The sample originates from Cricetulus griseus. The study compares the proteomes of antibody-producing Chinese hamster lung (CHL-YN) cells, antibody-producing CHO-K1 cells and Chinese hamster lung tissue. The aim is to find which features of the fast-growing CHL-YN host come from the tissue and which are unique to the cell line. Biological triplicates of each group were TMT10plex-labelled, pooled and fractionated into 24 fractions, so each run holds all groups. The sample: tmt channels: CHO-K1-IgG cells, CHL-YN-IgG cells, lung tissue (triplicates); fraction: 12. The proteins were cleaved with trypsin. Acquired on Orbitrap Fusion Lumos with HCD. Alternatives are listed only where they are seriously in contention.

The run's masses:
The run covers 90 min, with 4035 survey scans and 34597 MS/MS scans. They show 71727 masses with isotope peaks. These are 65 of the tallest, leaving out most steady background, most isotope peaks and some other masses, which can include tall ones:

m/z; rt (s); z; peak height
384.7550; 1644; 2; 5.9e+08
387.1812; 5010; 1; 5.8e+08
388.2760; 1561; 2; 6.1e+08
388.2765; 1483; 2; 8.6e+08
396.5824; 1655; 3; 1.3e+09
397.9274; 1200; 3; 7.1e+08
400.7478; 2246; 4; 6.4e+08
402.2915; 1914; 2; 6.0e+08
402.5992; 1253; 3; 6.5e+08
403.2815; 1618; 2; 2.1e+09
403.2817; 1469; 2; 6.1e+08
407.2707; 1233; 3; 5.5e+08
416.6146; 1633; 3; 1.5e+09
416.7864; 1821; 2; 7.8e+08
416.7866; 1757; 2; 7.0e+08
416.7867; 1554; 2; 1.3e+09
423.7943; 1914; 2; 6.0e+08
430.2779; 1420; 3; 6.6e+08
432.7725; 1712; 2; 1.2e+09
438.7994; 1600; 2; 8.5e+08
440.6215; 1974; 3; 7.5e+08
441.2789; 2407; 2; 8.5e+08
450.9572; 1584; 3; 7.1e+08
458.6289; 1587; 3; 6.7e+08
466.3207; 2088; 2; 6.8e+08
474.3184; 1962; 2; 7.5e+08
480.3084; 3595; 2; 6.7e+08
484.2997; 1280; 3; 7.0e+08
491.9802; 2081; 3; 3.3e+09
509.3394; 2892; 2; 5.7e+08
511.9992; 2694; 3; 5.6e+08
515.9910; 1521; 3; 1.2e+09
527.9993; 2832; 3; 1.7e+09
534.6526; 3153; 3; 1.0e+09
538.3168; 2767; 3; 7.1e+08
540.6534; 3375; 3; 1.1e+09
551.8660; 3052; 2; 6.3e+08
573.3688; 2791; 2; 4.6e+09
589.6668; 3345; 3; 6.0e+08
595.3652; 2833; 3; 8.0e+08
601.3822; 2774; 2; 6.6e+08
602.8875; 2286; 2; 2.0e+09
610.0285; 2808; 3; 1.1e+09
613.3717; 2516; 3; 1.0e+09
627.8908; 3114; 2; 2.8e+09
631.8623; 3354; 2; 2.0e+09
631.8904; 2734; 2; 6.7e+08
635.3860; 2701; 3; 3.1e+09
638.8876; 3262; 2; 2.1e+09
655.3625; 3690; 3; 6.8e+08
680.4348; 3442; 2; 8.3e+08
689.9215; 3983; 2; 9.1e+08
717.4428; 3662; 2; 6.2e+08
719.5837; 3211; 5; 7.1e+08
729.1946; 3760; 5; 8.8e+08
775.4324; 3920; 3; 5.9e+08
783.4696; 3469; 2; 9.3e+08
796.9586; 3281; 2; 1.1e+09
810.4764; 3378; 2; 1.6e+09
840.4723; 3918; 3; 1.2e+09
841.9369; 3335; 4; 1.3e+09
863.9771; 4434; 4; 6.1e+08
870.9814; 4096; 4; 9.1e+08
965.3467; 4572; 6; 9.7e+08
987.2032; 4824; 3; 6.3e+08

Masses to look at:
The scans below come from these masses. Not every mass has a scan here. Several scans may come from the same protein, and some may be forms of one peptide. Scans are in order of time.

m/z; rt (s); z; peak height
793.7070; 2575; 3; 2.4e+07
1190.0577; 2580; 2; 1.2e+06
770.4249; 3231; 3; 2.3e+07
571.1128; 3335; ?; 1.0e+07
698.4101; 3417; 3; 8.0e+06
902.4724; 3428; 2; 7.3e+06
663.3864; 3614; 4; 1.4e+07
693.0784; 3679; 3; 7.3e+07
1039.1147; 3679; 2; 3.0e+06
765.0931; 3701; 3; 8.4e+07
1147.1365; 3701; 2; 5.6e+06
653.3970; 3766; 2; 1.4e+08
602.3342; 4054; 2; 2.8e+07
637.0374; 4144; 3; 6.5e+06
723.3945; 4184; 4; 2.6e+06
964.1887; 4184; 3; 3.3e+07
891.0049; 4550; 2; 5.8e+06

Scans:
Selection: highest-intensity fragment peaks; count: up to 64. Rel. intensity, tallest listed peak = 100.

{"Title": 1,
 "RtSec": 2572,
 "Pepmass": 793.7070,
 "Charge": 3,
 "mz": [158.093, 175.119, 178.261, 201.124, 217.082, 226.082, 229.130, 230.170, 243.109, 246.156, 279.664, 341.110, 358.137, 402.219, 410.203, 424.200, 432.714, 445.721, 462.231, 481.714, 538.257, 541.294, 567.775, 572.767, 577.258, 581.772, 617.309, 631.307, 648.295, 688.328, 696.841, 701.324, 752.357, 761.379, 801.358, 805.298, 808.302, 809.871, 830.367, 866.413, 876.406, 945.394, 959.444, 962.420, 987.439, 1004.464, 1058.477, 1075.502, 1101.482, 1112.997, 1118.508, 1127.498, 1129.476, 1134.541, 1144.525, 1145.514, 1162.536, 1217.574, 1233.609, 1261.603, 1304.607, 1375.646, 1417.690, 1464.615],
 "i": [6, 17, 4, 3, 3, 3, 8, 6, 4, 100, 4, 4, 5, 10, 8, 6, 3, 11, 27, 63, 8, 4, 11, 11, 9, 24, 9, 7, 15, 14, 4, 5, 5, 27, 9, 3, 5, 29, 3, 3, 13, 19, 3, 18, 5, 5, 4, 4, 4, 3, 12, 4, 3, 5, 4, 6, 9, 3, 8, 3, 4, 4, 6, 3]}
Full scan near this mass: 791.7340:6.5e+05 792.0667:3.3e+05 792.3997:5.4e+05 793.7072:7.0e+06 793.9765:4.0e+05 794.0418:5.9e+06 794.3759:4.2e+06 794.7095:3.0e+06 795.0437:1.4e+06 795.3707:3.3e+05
Interpreted peaks: 175.119: y1 +R; 246.156: y2 +A; 462.231: y4 +TD; 577.258: y5 +D; 648.295: y6 +A; 761.379: y7 +L; 876.406: y8 +D; 1004.464: y9 +Q; 1118.508: y10 +N; 1217.574: y11 +V; 1304.607: y12 +S; 1417.690: y13 +L; 402.219: b2 +(tmt)-GD; 279.664: b3++ +R; 424.200: b5++ +C(cam)E; 962.420: b6 +D; 481.714: b6++; 1075.502: b7 +L; 538.257: b7++; 1162.536: b8 +S; 581.772: b8++; 1261.603: b9 +V; 631.307: b9++; 1375.646: b10 +N; 688.328: b10++; 752.357: b11++ +Q; 809.871: b12++ +D; 866.413: b13++ +L; 959.444: b15++ +AD; 158.093: y1-NH3; 229.130: y2-NH3; 987.439: y9-NH3; 1101.482: y10-NH3; 541.294: b3-NH3; 701.324: b4-NH3; 830.367: b5-NH3; 945.394: b6-NH3; 1058.477: b7-NH3; 1144.525: b8-H2O; 1145.514: b8-NH3; 572.767: b8-H2O++; 801.358: b12-NH3++; 1134.541: a8; 1233.609: a9; 201.124: int(LS); 217.082: int(DT); 243.109: int(NQ); 358.137: int(NQD); 230.170: whole tag
Match: (tmt)-GDRC(cam)EDLSVNQDLADTDAR
ID confidence: 99%
Alternative assignments: none in contention

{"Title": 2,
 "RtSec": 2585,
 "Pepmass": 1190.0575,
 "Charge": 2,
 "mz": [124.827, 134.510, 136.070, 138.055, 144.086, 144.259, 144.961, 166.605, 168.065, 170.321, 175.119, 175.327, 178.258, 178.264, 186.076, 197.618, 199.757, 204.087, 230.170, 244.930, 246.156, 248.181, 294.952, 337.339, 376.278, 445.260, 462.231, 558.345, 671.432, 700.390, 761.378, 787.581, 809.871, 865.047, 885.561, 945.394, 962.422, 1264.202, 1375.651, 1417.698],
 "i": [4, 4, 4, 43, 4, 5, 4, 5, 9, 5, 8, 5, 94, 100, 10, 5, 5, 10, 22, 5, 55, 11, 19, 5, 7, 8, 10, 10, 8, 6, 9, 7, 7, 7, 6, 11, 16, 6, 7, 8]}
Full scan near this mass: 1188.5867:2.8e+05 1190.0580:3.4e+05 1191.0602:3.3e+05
Same neutral mass as scan 1, at another charge and at about the same time. The peaks in common include scan 1's b6, b10, b12++, y1, y2, y4, y7 and y13.
Interpreted peaks: 175.119: y1 +R; 246.156: y2 +A; 462.231: y4 +TD; 761.378: y7 +LAD; 1417.698: y13; 962.422: b6; 1375.651: b10; 809.871: b12++ +QD; 945.394: b6-NH3; 230.170: whole tag
Match: (tmt)-GDRC(cam)EDLSVNQDLADTDAR
ID confidence: 90%
Alternative assignments: none in contention

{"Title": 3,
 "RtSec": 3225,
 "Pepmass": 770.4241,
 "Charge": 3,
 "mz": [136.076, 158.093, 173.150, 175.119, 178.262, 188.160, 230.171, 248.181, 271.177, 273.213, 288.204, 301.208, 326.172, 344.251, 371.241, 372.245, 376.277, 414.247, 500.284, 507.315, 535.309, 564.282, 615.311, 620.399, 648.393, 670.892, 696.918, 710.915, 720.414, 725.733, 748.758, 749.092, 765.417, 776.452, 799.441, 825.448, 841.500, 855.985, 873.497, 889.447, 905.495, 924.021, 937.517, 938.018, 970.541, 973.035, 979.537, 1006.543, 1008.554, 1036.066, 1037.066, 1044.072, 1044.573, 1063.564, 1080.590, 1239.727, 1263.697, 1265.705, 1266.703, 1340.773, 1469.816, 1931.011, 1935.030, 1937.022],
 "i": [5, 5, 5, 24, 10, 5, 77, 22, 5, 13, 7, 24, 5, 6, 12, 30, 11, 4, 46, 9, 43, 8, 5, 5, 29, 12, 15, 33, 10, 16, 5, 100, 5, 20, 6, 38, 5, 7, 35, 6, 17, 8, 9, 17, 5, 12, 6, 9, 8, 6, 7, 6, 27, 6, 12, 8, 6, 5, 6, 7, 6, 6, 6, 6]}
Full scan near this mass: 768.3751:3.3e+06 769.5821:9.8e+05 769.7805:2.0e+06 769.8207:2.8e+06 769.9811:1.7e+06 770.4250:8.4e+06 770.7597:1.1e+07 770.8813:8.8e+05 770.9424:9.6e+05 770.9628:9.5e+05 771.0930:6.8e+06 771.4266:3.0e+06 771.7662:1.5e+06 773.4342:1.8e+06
Interpreted peaks: 175.119: y1 +R; 288.204: y2 +L; 564.282: y4 +EM(ox); 889.447: y7 +PLD; 301.208: b1 +(tmt)-A; 372.245: b2 +A; 535.309: b3 +Y; 648.393: b4 +L; 776.452: b5 +Q; 905.495: b6 +E; 1006.543: b7 +T; 1063.564: b8 +G; 710.915: b9++ +K(tmt); 873.497: b12++ +PLD; 938.018: b13++ +E; 158.093: y1-NH3; 271.177: y2-NH3; 371.241: y3-CH4SO; 500.284: y4-CH4SO; 615.311: y5-CH4SO; 825.448: y7-CH4SO; 1239.727: y9-CH4SO; 1340.773: y10-CH4SO; 1469.816: y11-CH4SO; 273.213: a1; 344.251: a2; 507.315: a3; 620.399: a4; 749.092: precursor-CH4SO+++; 326.172: int(PLD); 136.076: immonium Y; 230.171: whole tag
Match: (tmt)-AAYLQETGK(tmt)PLDEM(ox)LR
ID confidence: 99%
Alternative assignments: none in contention

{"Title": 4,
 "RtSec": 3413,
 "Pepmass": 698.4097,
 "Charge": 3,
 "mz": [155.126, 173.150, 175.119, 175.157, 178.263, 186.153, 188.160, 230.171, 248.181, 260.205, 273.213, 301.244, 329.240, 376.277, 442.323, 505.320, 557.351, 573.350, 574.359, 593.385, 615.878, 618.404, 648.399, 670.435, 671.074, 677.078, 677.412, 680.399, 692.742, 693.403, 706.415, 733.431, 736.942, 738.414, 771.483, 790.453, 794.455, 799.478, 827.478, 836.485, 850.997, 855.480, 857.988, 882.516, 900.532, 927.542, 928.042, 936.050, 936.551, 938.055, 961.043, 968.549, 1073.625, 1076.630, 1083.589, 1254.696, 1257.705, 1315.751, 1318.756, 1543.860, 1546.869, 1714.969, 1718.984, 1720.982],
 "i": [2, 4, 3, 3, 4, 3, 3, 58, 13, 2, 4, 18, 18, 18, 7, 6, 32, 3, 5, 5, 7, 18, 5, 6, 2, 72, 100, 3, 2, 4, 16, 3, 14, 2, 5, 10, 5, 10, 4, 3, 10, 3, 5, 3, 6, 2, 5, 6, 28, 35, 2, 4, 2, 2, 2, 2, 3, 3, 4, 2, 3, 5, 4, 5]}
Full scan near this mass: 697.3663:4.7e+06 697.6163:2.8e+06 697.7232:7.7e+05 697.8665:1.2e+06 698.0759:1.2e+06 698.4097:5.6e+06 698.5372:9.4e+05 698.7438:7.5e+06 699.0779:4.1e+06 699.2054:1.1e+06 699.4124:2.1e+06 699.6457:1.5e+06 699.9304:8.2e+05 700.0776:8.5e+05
Interpreted peaks: 376.277: y1 +K(tmt); 505.320: y2 +E; 618.404: y3 +I; 733.431: y4 +D; 790.453: y5 +G; 574.359: y6++ +K(tmt); 329.240: b1 +(tmt)-V; 442.323: b2 +L; 557.351: b3 +D; 670.435: b4 +L; 799.478: b5 +E; 738.414: b9++; 882.516: b6-CH4SO; 301.244: a1; 771.483: a5; 677.078: precursor-CH4SO+++; 692.742: precursor-NH3+++; 230.171: whole tag; 677.412: precursor-CH4SO+++ iso1
Match: (tmt)-VLDLEM(ox)K(tmt)GDIEK(tmt)
ID confidence: 99%
Alternative assignments: none in contention

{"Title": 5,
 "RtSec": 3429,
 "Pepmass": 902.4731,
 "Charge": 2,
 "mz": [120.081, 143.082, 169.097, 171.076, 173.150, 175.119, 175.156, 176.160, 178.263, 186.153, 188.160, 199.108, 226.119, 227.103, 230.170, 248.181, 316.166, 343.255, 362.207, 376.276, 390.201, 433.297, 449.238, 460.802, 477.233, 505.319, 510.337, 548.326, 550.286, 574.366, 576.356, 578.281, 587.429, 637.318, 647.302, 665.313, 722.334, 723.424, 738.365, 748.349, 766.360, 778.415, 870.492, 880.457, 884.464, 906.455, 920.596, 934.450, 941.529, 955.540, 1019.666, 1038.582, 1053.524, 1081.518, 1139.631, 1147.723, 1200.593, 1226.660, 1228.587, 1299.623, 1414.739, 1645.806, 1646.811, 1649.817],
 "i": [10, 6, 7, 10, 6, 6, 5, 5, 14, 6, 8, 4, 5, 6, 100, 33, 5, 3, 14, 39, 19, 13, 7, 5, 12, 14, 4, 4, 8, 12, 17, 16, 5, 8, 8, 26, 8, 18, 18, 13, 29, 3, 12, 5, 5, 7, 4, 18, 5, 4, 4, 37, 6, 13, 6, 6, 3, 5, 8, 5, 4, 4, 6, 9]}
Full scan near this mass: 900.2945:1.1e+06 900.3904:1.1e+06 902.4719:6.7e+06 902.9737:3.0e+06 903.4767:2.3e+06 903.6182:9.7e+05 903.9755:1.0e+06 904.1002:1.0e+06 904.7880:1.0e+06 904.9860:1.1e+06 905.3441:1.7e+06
Interpreted peaks: 376.276: y1 +K(tmt); 505.319: y2 +E; 576.356: y3 +A; 723.424: y4 +F; 870.492: y5 +F; 941.529: y6 +A; 1038.582: y7 +P; 1139.631: y8 +T; 1226.660: y9 +S; 1414.739: y11 +ST; 390.201: b1 +(tmt)-C(cam); 477.233: b2 +S; 578.281: b3 +T; 665.313: b4 +S; 766.360: b5 +T; 934.450: b7 +PA; 1081.518: b8 +F; 1228.587: b9 +F; 1299.623: b10 +A; 647.302: b4-H2O; 748.349: b5-H2O; 362.207: a1; 449.238: a2; 550.286: a3; 637.318: a4; 738.365: a5; 906.455: a7; 1053.524: a8; 1200.593: a9; 169.097: int(PA); 199.108: int(TP); 316.166: int(PAF); 120.081: immonium F; 230.170: whole tag
Match: (tmt)-C(cam)STSTPAFFAEK(tmt)
ID confidence: 99%
Alternative assignments: none in contention

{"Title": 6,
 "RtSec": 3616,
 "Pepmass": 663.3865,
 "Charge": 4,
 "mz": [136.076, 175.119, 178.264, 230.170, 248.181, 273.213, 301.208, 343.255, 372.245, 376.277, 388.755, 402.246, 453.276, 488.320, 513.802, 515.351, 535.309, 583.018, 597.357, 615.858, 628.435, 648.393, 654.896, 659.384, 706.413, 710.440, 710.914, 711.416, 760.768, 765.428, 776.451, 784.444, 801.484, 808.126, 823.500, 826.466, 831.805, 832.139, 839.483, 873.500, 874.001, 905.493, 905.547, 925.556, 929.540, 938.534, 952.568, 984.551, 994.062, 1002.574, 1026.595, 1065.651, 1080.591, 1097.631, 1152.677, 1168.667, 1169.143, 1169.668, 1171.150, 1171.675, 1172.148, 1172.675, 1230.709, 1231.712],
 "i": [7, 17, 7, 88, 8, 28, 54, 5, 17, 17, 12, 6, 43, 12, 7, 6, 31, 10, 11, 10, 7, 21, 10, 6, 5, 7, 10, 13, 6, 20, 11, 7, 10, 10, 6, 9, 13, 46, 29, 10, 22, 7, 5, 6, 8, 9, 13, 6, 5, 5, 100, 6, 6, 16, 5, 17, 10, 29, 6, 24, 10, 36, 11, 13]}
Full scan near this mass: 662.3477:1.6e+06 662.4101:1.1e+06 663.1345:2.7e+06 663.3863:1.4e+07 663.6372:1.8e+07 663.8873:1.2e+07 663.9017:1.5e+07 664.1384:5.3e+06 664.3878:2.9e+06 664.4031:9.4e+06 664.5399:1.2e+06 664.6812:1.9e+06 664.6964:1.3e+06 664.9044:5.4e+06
Compared with scan 3, this peptide measures about 341.27 Da heavier. Shared peaks include scan 3's b1, b2, b3, b4, b5, b6, b9++ and b12++. Shifted by that mass: that scan's y4 to 905.547 (y5 here), y7 to 1230.709 (y8 here).
Interpreted peaks: 376.277: y1 +K(tmt); 388.755: y4++ +MLR; 905.547: y5 +E; 453.276: y5++; 1230.709: y8 +PLD; 615.858: y8++; 301.208: b1 +(tmt)-A; 372.245: b2 +A; 535.309: b3 +Y; 648.393: b4 +L; 776.451: b5 +Q; 905.493: b6 +E; 710.914: b9++ +TGK(tmt); 873.500: b12++ +PLD; 515.351: y2-NH3; 628.435: y3-NH3; 273.213: a1; 136.076: immonium Y; 230.170: whole tag; 711.416: b9++ iso1; 1231.712: y8 iso1
Match: (tmt)-AAYLQETGK(tmt)PLDEMLRK(tmt)
ID confidence: 99%
Alternative assignments: none in contention

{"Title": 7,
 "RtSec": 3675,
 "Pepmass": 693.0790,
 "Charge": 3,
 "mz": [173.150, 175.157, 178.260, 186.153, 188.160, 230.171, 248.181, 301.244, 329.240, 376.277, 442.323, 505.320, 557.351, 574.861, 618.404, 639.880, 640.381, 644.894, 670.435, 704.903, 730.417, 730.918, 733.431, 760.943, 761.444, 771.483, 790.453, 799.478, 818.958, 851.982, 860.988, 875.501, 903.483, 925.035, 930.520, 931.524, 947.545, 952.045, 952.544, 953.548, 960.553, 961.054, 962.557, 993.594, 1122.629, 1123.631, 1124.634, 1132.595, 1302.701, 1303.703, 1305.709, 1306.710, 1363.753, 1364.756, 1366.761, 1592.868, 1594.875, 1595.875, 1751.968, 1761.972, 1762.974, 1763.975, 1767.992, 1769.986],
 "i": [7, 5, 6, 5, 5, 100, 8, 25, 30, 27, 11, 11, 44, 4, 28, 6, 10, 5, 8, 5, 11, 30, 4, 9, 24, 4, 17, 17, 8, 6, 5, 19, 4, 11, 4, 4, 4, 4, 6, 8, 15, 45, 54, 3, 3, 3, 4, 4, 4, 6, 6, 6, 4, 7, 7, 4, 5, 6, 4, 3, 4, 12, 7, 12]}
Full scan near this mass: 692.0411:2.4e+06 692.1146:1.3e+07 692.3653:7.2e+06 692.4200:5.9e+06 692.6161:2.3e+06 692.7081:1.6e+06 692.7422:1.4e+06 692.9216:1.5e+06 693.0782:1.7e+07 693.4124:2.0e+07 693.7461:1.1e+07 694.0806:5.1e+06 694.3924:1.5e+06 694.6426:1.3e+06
Relative to scan 4, the neutral mass is about 15.99 Da lighter. Shared peaks include that scan's b3, b4, b5, y1, y2, y3, y4 and y5. Shifted by that mass, divided by the ion's charge: scan 4's b9++ to 730.417.
Interpreted peaks: 376.277: y1 +K(tmt); 505.320: y2 +E; 618.404: y3 +I; 733.431: y4 +D; 790.453: y5 +G; 639.880: y7++ +MK(tmt); 760.943: y9++ +LE; 329.240: b1 +(tmt)-V; 442.323: b2 +L; 557.351: b3 +D; 670.435: b4 +L; 799.478: b5 +E; 930.520: b6 +M; 730.417: b9++ +K(tmt)GD; 301.244: a1; 771.483: a5; 230.171: whole tag; 931.524: b6 iso1
Match: (tmt)-VLDLEMK(tmt)GDIEK(tmt)
ID confidence: 99%
Alternative assignments: none in contention

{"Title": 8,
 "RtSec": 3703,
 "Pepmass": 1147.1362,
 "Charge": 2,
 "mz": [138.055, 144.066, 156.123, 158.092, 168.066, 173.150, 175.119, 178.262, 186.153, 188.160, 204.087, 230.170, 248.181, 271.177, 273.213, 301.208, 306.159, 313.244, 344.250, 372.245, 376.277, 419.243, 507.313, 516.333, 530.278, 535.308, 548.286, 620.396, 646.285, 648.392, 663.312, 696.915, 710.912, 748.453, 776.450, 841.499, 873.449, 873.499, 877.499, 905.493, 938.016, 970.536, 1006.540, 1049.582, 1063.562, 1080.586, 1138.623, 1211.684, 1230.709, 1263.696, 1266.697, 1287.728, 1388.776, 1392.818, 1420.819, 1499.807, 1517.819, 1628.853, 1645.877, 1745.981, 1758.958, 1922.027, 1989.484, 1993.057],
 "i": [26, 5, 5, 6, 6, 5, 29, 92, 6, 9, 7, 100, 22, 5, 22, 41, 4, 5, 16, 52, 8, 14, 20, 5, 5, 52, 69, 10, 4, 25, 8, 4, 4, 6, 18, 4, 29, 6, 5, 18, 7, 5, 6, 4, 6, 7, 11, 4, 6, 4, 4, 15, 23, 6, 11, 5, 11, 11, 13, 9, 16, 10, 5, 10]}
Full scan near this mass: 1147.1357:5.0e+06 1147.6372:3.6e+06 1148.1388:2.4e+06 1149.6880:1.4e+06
Relative to scan 3, this peptide measures about 15.99 Da lighter. Shared peaks include scan 3's b5, b6, b7, b8, b9++, b12++, b13++ and y1. Shifted by that mass: scan 3's y4 to 548.286, y7 to 873.449.
Interpreted peaks: 175.119: y1 +R; 419.243: y3 +ML; 548.286: y4 +E; 663.312: y5 +D; 873.449: y7 +PL; 1230.709: y8 +K(tmt); 1287.728: y9 +G; 1388.776: y10 +T; 1517.819: y11 +E; 1645.877: y12 +Q; 1758.958: y13 +L; 1922.027: y14 +Y; 1993.057: y15 +A; 301.208: b1 +(tmt)-A; 372.245: b2 +A; 535.308: b3 +Y; 648.392: b4 +L; 776.450: b5 +Q; 905.493: b6 +E; 1006.540: b7 +T; 1063.562: b8 +G; 1420.819: b9 +K(tmt); 710.912: b9++; 1745.981: b12 +PLD; 873.499: b12++; 938.016: b13++ +E; 158.092: y1-NH3; 271.177: y2-NH3; 530.278: y4-H2O; 646.285: y5-NH3; 1499.807: y11-H2O; 1628.853: y12-NH3; 273.213: a1; 344.250: a2; 507.313: a3; 620.396: a4; 748.453: a5; 877.499: a6; 1392.818: a9; 1138.623: precursor-NH3++; 516.333: int(TGK(tmt)); 230.170: whole tag
Match: (tmt)-AAYLQETGK(tmt)PLDEMLR
ID confidence: 99%
Alternative assignments: none in contention

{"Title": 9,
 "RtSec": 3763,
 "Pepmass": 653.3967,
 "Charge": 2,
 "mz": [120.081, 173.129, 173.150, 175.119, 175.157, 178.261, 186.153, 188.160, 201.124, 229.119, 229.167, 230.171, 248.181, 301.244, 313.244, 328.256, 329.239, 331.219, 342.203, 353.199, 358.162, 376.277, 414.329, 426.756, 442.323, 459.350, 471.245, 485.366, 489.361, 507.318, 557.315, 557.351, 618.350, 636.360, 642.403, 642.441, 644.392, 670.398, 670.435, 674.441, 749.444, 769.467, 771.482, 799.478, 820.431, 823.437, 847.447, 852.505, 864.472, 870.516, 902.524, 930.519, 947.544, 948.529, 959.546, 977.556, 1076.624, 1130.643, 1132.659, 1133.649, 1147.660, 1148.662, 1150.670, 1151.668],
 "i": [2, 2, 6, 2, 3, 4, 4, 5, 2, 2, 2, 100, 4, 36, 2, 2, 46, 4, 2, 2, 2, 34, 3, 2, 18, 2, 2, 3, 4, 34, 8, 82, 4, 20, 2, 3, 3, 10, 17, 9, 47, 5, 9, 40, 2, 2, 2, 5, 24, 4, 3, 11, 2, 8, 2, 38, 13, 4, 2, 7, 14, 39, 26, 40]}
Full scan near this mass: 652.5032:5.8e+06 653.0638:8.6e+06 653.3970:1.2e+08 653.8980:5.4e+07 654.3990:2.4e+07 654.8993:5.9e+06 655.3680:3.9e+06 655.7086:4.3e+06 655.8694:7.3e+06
Compared with scan 7, this peptide measures about 771.44 Da lighter. The peaks in common include scan 7's b1, b2, b3, b4, b5, b6 and y1.
Interpreted peaks: 376.277: y1 +K(tmt); 507.318: y2 +M; 636.360: y3 +E; 749.444: y4 +L; 864.472: y5 +D; 977.556: y6 +L; 329.239: b1 +(tmt)-V; 442.323: b2 +L; 557.351: b3 +D; 670.435: b4 +L; 799.478: b5 +E; 930.519: b6 +M; 618.350: y3-H2O; 847.447: y5-NH3; 959.546: y6-H2O; 301.244: a1; 414.329: a2; 642.441: a4; 771.482: a5; 902.524: a6; 644.392: precursor-H2O++; 201.124: int(LD-CO); 229.119: int(LD); 342.203: int(LDL); 358.162: int(DLE); 471.245: int(LDLE); 230.171: whole tag
Match: (tmt)-VLDLEMK(tmt)
ID confidence: 99%
Alternative assignments: none in contention

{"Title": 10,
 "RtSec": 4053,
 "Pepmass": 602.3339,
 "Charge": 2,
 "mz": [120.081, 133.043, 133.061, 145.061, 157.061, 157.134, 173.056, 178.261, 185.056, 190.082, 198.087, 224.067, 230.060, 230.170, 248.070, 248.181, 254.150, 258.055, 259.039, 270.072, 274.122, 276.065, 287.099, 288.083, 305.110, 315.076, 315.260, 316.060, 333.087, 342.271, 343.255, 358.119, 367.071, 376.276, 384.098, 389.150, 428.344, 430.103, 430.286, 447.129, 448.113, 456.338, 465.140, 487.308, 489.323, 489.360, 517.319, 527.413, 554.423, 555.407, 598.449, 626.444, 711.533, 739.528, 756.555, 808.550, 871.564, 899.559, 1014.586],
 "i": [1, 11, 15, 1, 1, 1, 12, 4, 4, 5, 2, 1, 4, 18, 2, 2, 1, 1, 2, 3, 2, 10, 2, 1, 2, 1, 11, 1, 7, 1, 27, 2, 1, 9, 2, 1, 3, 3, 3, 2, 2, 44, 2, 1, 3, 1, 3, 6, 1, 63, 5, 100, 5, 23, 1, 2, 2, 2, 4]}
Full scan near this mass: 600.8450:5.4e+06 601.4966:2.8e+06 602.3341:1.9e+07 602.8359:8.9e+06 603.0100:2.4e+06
Interpreted peaks: 133.061: y1 +N; 190.082: y2 +G; 305.110: y3 +D; 465.140: y4 +C(cam); 343.255: b1 +(tmt)-I; 456.338: b2 +L; 555.407: b3 +V; 626.444: b4 +A; 739.528: b5 +L; 899.559: b6 +C(cam); 1014.586: b7 +D; 173.056: y2-NH3; 287.099: y3-H2O; 288.083: y3-NH3; 447.129: y4-H2O; 448.113: y4-NH3; 315.260: a1; 428.344: a2; 527.413: a3; 598.449: a4; 711.533: a5; 871.564: a6; 248.070: int(C(cam)D-CO); 274.122: int(LC(cam)); 276.065: int(C(cam)D); 333.087: int(C(cam)DG); 389.150: int(LC(cam)D); 133.043: immonium C(cam); 230.170: whole tag
Match: (tmt)-ILVALC(cam)DGN
ID confidence: 99%
Alternative assignments: none in contention

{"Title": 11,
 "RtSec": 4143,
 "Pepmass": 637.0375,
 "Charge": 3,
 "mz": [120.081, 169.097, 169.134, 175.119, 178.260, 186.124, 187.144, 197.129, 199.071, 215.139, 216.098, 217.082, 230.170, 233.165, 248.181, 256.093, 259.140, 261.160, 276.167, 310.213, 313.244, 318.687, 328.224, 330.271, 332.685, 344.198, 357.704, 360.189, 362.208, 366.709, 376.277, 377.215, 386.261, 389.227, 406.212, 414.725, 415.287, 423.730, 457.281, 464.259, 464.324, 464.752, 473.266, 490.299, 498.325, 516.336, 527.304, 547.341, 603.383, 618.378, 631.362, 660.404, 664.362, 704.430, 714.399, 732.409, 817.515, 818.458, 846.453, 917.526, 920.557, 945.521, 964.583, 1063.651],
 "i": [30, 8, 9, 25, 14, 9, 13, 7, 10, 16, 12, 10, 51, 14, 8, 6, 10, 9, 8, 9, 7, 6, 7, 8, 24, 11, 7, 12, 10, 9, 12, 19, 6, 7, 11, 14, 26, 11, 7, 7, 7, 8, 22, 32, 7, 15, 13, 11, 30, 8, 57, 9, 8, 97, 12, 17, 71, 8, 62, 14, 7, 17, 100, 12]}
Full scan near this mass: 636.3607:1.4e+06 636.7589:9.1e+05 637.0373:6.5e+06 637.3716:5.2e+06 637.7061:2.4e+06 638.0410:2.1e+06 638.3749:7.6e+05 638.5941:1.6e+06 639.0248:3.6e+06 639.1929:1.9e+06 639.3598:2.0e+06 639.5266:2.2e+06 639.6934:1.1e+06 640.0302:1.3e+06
Interpreted peaks: 175.119: y1 +R; 276.167: y2 +T; 377.215: y3 +T; 490.299: y4 +L; 603.383: y5 +I; 704.430: y6 +T; 817.515: y7 +I; 964.583: y8 +F; 1063.651: y9 +V; 415.287: b2 +K(tmt)G; 516.336: b3 +T; 631.362: b4 +D; 732.409: b5 +T; 366.709: b5++; 846.453: b6 +N; 423.730: b6++; 945.521: b7 +V; 473.266: b7++; 259.140: y2-NH3; 360.189: y3-NH3; 498.325: b3-H2O; 714.399: b5-H2O; 357.704: b5-H2O++; 414.725: b6-H2O++; 464.259: b7-H2O++; 464.752: b7-NH3++; 330.271: a1; 818.458: a6; 917.526: a7; 187.144: int(IT-CO); 197.129: int(IT-H2O); 199.071: int(TD-H2O); 215.139: int(IT); 216.098: int(TN); 217.082: int(TD); 233.165: int(FI-CO); 261.160: int(FI); 310.213: int(ITI-H2O); 328.224: int(ITI); 344.198: int(FIT-H2O); 362.208: int(FIT); 120.081: immonium F; 230.170: whole tag
Match: K(tmt)GTDTNVFITILTTR
ID confidence: 99%
Alternative assignments: none in contention

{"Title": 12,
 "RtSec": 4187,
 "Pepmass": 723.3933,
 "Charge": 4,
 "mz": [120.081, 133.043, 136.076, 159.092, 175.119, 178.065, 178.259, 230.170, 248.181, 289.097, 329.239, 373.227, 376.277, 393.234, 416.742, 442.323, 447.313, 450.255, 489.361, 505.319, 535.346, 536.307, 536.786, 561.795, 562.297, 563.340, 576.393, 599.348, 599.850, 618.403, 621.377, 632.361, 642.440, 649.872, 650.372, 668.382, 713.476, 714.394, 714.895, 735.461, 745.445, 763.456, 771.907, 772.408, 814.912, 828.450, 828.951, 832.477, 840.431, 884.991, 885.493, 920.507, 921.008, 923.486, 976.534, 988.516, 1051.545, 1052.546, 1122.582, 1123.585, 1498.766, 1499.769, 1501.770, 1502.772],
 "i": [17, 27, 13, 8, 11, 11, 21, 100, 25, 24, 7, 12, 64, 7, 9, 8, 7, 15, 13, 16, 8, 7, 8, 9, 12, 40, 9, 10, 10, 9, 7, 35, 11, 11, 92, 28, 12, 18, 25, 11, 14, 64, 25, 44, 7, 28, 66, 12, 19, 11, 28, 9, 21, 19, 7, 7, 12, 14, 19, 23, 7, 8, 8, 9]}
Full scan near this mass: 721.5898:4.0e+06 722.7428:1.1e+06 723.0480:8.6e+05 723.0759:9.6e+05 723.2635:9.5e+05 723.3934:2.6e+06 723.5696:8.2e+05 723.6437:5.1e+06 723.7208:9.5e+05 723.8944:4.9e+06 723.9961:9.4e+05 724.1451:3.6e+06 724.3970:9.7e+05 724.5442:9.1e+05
Interpreted peaks: 376.277: y1 +K(tmt); 505.319: y2 +E; 668.382: y3 +Y; 840.431: y5 +GD; 599.348: y6++ +K(tmt); 649.872: y7++ +T; 714.394: y8++ +E; 771.907: y9++ +D; 828.450: y10++ +L; 884.991: y11++ +I; 920.507: y12++ +A; 393.234: b1 +(tmt)-Y; 450.255: b2 +G; 563.340: b3 +I; 650.372: b4 +S; 763.456: b5 +L; 923.486: b6 +C(cam); 1051.545: b7 +Q; 1122.582: b8 +A; 632.361: b4-H2O; 745.445: b5-H2O; 535.346: a3; 735.461: a5; 289.097: int(C(cam)Q); 133.043: immonium C(cam); 136.076: immonium Y; 230.170: whole tag; 599.850: y6++ iso1; 714.895: y8++ iso1; 772.408: y9++ iso1; 1052.546: b7 iso1; 1123.585: b8 iso1
Match: (tmt)-YGISLC(cam)QAILDETK(tmt)GDYEK(tmt)
ID confidence: 99%
Alternative assignments: none in contention

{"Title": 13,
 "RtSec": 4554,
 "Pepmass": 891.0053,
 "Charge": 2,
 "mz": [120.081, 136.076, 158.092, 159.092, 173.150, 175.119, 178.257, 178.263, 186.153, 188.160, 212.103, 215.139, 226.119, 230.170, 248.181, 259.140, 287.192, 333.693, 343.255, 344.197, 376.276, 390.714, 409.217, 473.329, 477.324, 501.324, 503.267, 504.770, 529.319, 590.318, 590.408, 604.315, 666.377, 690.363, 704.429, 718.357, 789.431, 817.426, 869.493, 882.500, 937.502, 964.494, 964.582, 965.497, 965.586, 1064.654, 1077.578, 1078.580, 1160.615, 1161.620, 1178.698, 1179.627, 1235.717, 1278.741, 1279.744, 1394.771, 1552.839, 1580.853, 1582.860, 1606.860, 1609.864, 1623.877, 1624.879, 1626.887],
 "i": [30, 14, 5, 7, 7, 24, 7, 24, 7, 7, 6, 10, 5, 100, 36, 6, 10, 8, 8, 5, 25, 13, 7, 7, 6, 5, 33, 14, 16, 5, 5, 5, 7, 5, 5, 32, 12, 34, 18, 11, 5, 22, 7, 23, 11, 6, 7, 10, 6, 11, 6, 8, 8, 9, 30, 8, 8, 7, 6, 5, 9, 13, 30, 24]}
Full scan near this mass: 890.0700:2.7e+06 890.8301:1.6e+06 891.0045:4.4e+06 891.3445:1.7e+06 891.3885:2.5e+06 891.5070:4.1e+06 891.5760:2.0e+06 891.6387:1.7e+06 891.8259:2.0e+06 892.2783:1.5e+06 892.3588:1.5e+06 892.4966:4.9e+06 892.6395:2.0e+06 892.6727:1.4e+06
Relative to scan 11, the neutral mass is about 128.09 Da lighter. Shared peaks include that scan's y1, y6 and y8. Moved by the same mass: scan 11's b2 to 287.192 (b1 here), b4 to 503.267 (b3 here), b5 to 604.315 (b4 here), b6 to 718.357 (b5 here), b7 to 817.426 (b6 here).
Interpreted peaks: 175.119: y1 +R; 704.429: y6; 964.582: y8 +FI; 1278.741: y11 +TNV; 287.192: b1 +(tmt)-G; 503.267: b3 +TD; 604.315: b4 +T; 718.357: b5 +N; 817.426: b6 +V; 964.494: b7 +F; 1077.578: b8 +I; 158.092: y1-NH3; 259.140: y2-NH3; 1160.615: b9-H2O; 690.363: a5; 789.431: a6; 120.081: immonium F; 230.170: whole tag; 965.497: b7 iso1
Match: (tmt)-GTDTNVFITILTTR
ID confidence: 99%
Alternative assignments: none in contention

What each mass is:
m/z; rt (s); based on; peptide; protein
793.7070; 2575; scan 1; (tmt)-GDRC(cam)EDLSVNQDLADTDAR; Anxa1
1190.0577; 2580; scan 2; (tmt)-GDRC(cam)EDLSVNQDLADTDAR; Anxa1
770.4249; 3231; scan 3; (tmt)-AAYLQETGK(tmt)PLDEM(ox)LR; Anxa1
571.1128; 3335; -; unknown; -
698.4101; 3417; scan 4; (tmt)-VLDLEM(ox)K(tmt)GDIEK(tmt); Anxa1
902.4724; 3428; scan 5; (tmt)-C(cam)STSTPAFFAEK(tmt); Anxa1
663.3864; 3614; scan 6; (tmt)-AAYLQETGK(tmt)PLDEMLRK(tmt); Anxa1
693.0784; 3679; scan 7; (tmt)-VLDLEMK(tmt)GDIEK(tmt); Anxa1
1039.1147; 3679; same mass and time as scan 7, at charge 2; (tmt)-VLDLEMK(tmt)GDIEK(tmt); Anxa1
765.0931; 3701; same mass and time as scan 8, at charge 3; (tmt)-AAYLQETGK(tmt)PLDEMLR; Anxa1
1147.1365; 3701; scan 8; (tmt)-AAYLQETGK(tmt)PLDEMLR; Anxa1
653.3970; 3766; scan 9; (tmt)-VLDLEMK(tmt); Anxa1
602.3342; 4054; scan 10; (tmt)-ILVALC(cam)DGN; Anxa1
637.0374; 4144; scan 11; K(tmt)GTDTNVFITILTTR; Anxa1
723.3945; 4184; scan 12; (tmt)-YGISLC(cam)QAILDETK(tmt)GDYEK(tmt); Anxa1
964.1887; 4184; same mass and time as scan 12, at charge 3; (tmt)-YGISLC(cam)QAILDETK(tmt)GDYEK(tmt); Anxa1
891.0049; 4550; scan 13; (tmt)-GTDTNVFITILTTR; Anxa1

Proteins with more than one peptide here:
- Scans 1, 2, 3, 4, 5, 6, 7, 8, 9, 10, 11, 12 and 13: 10 peptides of Annexin (Anxa1, G3I5L3). These scans cover residues 82-98, 186-204, 214-228, 251-262, 270-281 and 319-346 of its 346 residues.